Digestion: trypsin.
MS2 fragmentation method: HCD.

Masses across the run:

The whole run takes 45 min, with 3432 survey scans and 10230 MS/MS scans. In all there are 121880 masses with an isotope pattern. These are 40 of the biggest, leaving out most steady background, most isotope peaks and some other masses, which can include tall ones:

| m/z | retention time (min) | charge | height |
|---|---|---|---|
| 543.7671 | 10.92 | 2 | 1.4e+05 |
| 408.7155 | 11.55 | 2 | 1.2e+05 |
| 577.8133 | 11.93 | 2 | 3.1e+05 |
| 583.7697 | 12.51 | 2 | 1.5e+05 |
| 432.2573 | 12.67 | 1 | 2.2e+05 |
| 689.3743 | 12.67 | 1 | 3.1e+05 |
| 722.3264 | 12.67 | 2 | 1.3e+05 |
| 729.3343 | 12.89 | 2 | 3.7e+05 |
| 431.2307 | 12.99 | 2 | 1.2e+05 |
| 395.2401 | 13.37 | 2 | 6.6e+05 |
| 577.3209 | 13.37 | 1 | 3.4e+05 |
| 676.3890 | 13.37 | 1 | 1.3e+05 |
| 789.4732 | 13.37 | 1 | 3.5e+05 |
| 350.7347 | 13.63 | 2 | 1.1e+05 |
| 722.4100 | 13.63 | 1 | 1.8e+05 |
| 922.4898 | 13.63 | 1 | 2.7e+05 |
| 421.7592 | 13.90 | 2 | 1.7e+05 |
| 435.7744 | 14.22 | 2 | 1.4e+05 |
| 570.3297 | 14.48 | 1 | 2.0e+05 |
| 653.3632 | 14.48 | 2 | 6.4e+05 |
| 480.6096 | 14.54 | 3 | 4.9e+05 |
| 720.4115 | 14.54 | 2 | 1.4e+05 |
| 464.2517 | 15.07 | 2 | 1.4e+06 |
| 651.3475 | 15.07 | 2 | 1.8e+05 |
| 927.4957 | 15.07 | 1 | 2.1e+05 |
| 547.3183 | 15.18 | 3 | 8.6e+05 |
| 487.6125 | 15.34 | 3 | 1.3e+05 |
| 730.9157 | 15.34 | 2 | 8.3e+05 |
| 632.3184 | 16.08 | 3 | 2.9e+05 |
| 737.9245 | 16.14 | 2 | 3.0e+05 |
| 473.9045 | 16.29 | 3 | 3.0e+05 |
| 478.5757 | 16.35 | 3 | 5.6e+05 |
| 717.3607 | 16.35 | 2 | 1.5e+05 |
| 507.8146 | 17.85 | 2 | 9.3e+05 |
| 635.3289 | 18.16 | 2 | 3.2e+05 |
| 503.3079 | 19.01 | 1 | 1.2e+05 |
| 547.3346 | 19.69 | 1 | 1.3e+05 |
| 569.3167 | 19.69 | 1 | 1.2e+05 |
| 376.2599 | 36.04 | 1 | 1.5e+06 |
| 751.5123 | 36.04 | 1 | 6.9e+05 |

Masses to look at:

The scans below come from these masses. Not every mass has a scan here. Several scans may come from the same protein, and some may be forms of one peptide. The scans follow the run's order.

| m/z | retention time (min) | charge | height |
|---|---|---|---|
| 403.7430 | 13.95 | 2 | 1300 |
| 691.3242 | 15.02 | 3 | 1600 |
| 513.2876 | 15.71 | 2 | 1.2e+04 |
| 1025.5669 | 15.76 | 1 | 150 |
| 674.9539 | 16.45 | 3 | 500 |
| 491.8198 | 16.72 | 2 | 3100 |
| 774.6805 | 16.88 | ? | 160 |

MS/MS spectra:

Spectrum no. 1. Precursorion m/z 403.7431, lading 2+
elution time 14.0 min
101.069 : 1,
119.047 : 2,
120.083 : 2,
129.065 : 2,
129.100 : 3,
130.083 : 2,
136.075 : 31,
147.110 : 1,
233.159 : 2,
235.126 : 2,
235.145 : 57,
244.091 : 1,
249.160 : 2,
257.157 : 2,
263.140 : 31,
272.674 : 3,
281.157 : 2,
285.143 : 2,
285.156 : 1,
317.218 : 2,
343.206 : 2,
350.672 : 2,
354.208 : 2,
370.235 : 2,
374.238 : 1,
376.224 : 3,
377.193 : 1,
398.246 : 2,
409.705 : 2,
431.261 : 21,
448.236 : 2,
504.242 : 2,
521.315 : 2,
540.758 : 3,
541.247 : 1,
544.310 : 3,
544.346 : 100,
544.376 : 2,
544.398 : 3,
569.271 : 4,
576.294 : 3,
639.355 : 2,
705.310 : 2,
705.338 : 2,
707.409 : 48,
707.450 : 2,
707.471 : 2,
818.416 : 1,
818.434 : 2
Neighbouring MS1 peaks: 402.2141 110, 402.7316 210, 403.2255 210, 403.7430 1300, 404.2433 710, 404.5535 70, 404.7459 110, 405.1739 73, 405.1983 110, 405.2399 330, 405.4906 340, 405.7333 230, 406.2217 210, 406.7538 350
Peak assignments: Imm-Y (136.08), a2 (235.15), b2 (263.14), y6++ (272.67), internal LGGG (285.16), y3 (317.22), y7++ (354.21), y4 (374.24), b3 (376.22), y5 (431.26), y6 (544.35), y7 (707.41)
Plausible peptides: {"VYLGGGLK": 0.99}

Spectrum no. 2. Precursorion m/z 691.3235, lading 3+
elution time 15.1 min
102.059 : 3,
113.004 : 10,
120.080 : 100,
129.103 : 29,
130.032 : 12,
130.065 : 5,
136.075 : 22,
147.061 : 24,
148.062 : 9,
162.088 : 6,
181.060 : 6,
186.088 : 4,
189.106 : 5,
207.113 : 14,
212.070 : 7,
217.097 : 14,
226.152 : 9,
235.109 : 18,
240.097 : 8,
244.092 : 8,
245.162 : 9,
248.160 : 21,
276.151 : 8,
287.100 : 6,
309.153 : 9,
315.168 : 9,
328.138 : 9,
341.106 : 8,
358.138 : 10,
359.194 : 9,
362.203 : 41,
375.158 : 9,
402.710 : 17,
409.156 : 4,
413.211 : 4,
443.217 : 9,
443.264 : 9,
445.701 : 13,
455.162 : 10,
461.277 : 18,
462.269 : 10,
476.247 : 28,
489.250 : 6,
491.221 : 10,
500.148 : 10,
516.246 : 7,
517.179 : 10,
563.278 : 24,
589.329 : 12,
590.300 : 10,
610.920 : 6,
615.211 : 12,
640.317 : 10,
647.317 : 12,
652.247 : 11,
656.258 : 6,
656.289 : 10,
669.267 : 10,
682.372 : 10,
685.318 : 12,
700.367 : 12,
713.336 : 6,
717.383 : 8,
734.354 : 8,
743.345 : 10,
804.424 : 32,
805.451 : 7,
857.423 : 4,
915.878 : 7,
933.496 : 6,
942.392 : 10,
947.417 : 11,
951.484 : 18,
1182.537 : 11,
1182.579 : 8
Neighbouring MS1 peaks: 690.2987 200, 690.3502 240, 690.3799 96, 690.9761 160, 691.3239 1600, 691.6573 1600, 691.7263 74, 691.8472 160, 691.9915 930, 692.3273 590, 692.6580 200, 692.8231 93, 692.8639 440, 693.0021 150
Peak assignments: Imm-F (120.08), y1-H2O (129.10), internal GQ (186.09), a2 (207.11), b2-H2O (217.10), b2 (235.11), internal NE (244.09), y2 (248.16), internal VNT (315.17), internal NNE (358.14), y6++ (359.19), y3 (362.20), y7++ (402.71), internal C(pam)FS (409.16), internal GQLN (413.21), y4-H2O (443.26), y4 (461.28), y8++ (476.25), internal FSQQ (491.22), b5-NH3 (516.25), y9++ (563.28), y5 (589.33), b6 (647.32), parent-H2O+++ (685.32), y6-NH3 (700.37), y12++ (713.34), y6 (717.38), b7-H2O (743.35), y7 (804.42), y8-H2O (933.50), b9 (947.42), y8 (951.48), y10 (1182.54)
Plausible peptides: {"FSGQLNNEGC(pam)FSQQVNTK": 0.90}

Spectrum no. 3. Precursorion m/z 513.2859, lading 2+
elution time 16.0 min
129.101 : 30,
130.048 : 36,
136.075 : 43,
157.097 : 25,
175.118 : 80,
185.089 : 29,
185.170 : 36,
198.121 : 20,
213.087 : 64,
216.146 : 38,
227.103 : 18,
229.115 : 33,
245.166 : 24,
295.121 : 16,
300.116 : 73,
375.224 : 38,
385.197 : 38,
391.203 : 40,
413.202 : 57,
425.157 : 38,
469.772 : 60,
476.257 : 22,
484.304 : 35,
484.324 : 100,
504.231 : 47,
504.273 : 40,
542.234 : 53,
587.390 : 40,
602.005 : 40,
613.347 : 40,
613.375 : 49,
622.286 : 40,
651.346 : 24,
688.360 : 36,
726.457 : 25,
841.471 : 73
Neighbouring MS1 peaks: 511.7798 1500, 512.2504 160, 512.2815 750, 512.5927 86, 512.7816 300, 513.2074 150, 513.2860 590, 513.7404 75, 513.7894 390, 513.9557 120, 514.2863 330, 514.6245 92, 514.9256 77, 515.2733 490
Peak assignments: a2 (157.10), y1 (175.12), b2 (185.09), internal PD (213.09), internal EP (227.10), b3 (300.12), b4 (413.20), y8++ (469.77), y4 (484.32), parent-H2O++ (504.27), y5 (613.38), y6 (726.46), y7 (841.47)
Plausible peptides: {"SPDLEPVLR": 0.99}

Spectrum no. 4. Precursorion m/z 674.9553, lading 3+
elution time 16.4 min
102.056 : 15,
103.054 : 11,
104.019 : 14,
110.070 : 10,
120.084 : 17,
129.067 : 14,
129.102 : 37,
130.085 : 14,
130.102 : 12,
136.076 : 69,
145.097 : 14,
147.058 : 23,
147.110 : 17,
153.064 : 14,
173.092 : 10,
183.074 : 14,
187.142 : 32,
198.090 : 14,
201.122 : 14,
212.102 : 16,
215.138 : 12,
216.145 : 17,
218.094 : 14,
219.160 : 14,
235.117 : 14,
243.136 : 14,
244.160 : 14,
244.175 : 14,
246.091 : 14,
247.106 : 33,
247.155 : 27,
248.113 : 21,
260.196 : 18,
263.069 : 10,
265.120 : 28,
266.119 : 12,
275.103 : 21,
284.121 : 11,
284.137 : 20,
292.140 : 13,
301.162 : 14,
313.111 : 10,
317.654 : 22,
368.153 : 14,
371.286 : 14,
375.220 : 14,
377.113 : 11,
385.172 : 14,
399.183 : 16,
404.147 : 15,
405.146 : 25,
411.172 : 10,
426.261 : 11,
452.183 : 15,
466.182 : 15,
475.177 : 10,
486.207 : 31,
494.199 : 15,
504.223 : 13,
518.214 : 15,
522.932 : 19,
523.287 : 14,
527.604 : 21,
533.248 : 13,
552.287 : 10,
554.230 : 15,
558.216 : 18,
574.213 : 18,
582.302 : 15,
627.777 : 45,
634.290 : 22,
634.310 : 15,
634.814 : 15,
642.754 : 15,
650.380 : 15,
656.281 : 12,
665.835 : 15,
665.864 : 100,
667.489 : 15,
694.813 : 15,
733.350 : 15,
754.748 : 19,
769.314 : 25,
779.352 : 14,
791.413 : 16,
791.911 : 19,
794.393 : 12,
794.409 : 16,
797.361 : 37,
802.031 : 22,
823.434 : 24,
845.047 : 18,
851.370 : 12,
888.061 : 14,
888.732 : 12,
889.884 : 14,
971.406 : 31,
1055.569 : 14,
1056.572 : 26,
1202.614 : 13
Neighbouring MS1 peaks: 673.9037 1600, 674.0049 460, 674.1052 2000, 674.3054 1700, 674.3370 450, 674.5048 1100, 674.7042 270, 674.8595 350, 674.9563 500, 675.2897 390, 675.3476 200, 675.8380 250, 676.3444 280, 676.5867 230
Peak assignments: Imm-Y (136.08), b2 (212.10), y5++ (317.65), y6++ (399.18), y7++ (486.21), y4 (533.25), y9++ (627.78), y5 (634.29), y10++ (656.28), b8 (769.31), y6-H2O (779.35), y6 (797.36), y7 (971.41)
Plausible peptides: {"NPDGDVNGPWC(pam)YTM(ox)NPR": 0.40}

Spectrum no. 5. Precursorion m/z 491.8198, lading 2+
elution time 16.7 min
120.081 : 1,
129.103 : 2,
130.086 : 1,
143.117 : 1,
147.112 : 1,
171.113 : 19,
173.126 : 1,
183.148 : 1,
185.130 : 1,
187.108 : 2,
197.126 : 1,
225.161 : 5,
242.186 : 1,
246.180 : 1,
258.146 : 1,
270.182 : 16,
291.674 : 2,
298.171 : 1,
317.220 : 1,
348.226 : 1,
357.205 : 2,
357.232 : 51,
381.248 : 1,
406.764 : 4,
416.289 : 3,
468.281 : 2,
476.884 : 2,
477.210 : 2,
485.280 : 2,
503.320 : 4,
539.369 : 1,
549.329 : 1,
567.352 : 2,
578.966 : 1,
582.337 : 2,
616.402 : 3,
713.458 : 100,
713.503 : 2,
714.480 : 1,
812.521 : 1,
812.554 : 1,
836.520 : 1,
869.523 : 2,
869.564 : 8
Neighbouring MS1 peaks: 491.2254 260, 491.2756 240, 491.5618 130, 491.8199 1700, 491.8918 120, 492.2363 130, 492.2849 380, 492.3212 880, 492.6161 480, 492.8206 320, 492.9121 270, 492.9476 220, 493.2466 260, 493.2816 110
Peak assignments: y1-H2O (129.10), y1-NH3 (130.09), a2 (143.12), y1 (147.11), b2 (171.11), internal SV (187.11), a3 (242.19), y2 (246.18), internal SVA (258.15), b3 (270.18), y3 (317.22), y7-H2O++ (348.23), y7++ (357.23), y8++ (406.76), y4 (416.29), internal PLSVA (468.28), y5 (503.32), b6 (567.35), y6 (616.40), y7 (713.46), y8 (812.52), b9 (836.52)
Plausible peptides: {"IGVPLSVAVK": 0.99}

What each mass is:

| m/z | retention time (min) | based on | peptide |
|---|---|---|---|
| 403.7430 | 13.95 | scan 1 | VYLGGGLK |
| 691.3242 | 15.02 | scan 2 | FSGQLNNEGC(pam)FSQQVNTK |
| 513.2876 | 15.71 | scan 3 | SPDLEPVLR |
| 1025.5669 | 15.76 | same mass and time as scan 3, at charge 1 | SPDLEPVLR |
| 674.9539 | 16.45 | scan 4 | NPDGDVNGPWC(pam)YTM(ox)NPR (only a guess) |
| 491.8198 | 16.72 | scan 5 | IGVPLSVAVK |
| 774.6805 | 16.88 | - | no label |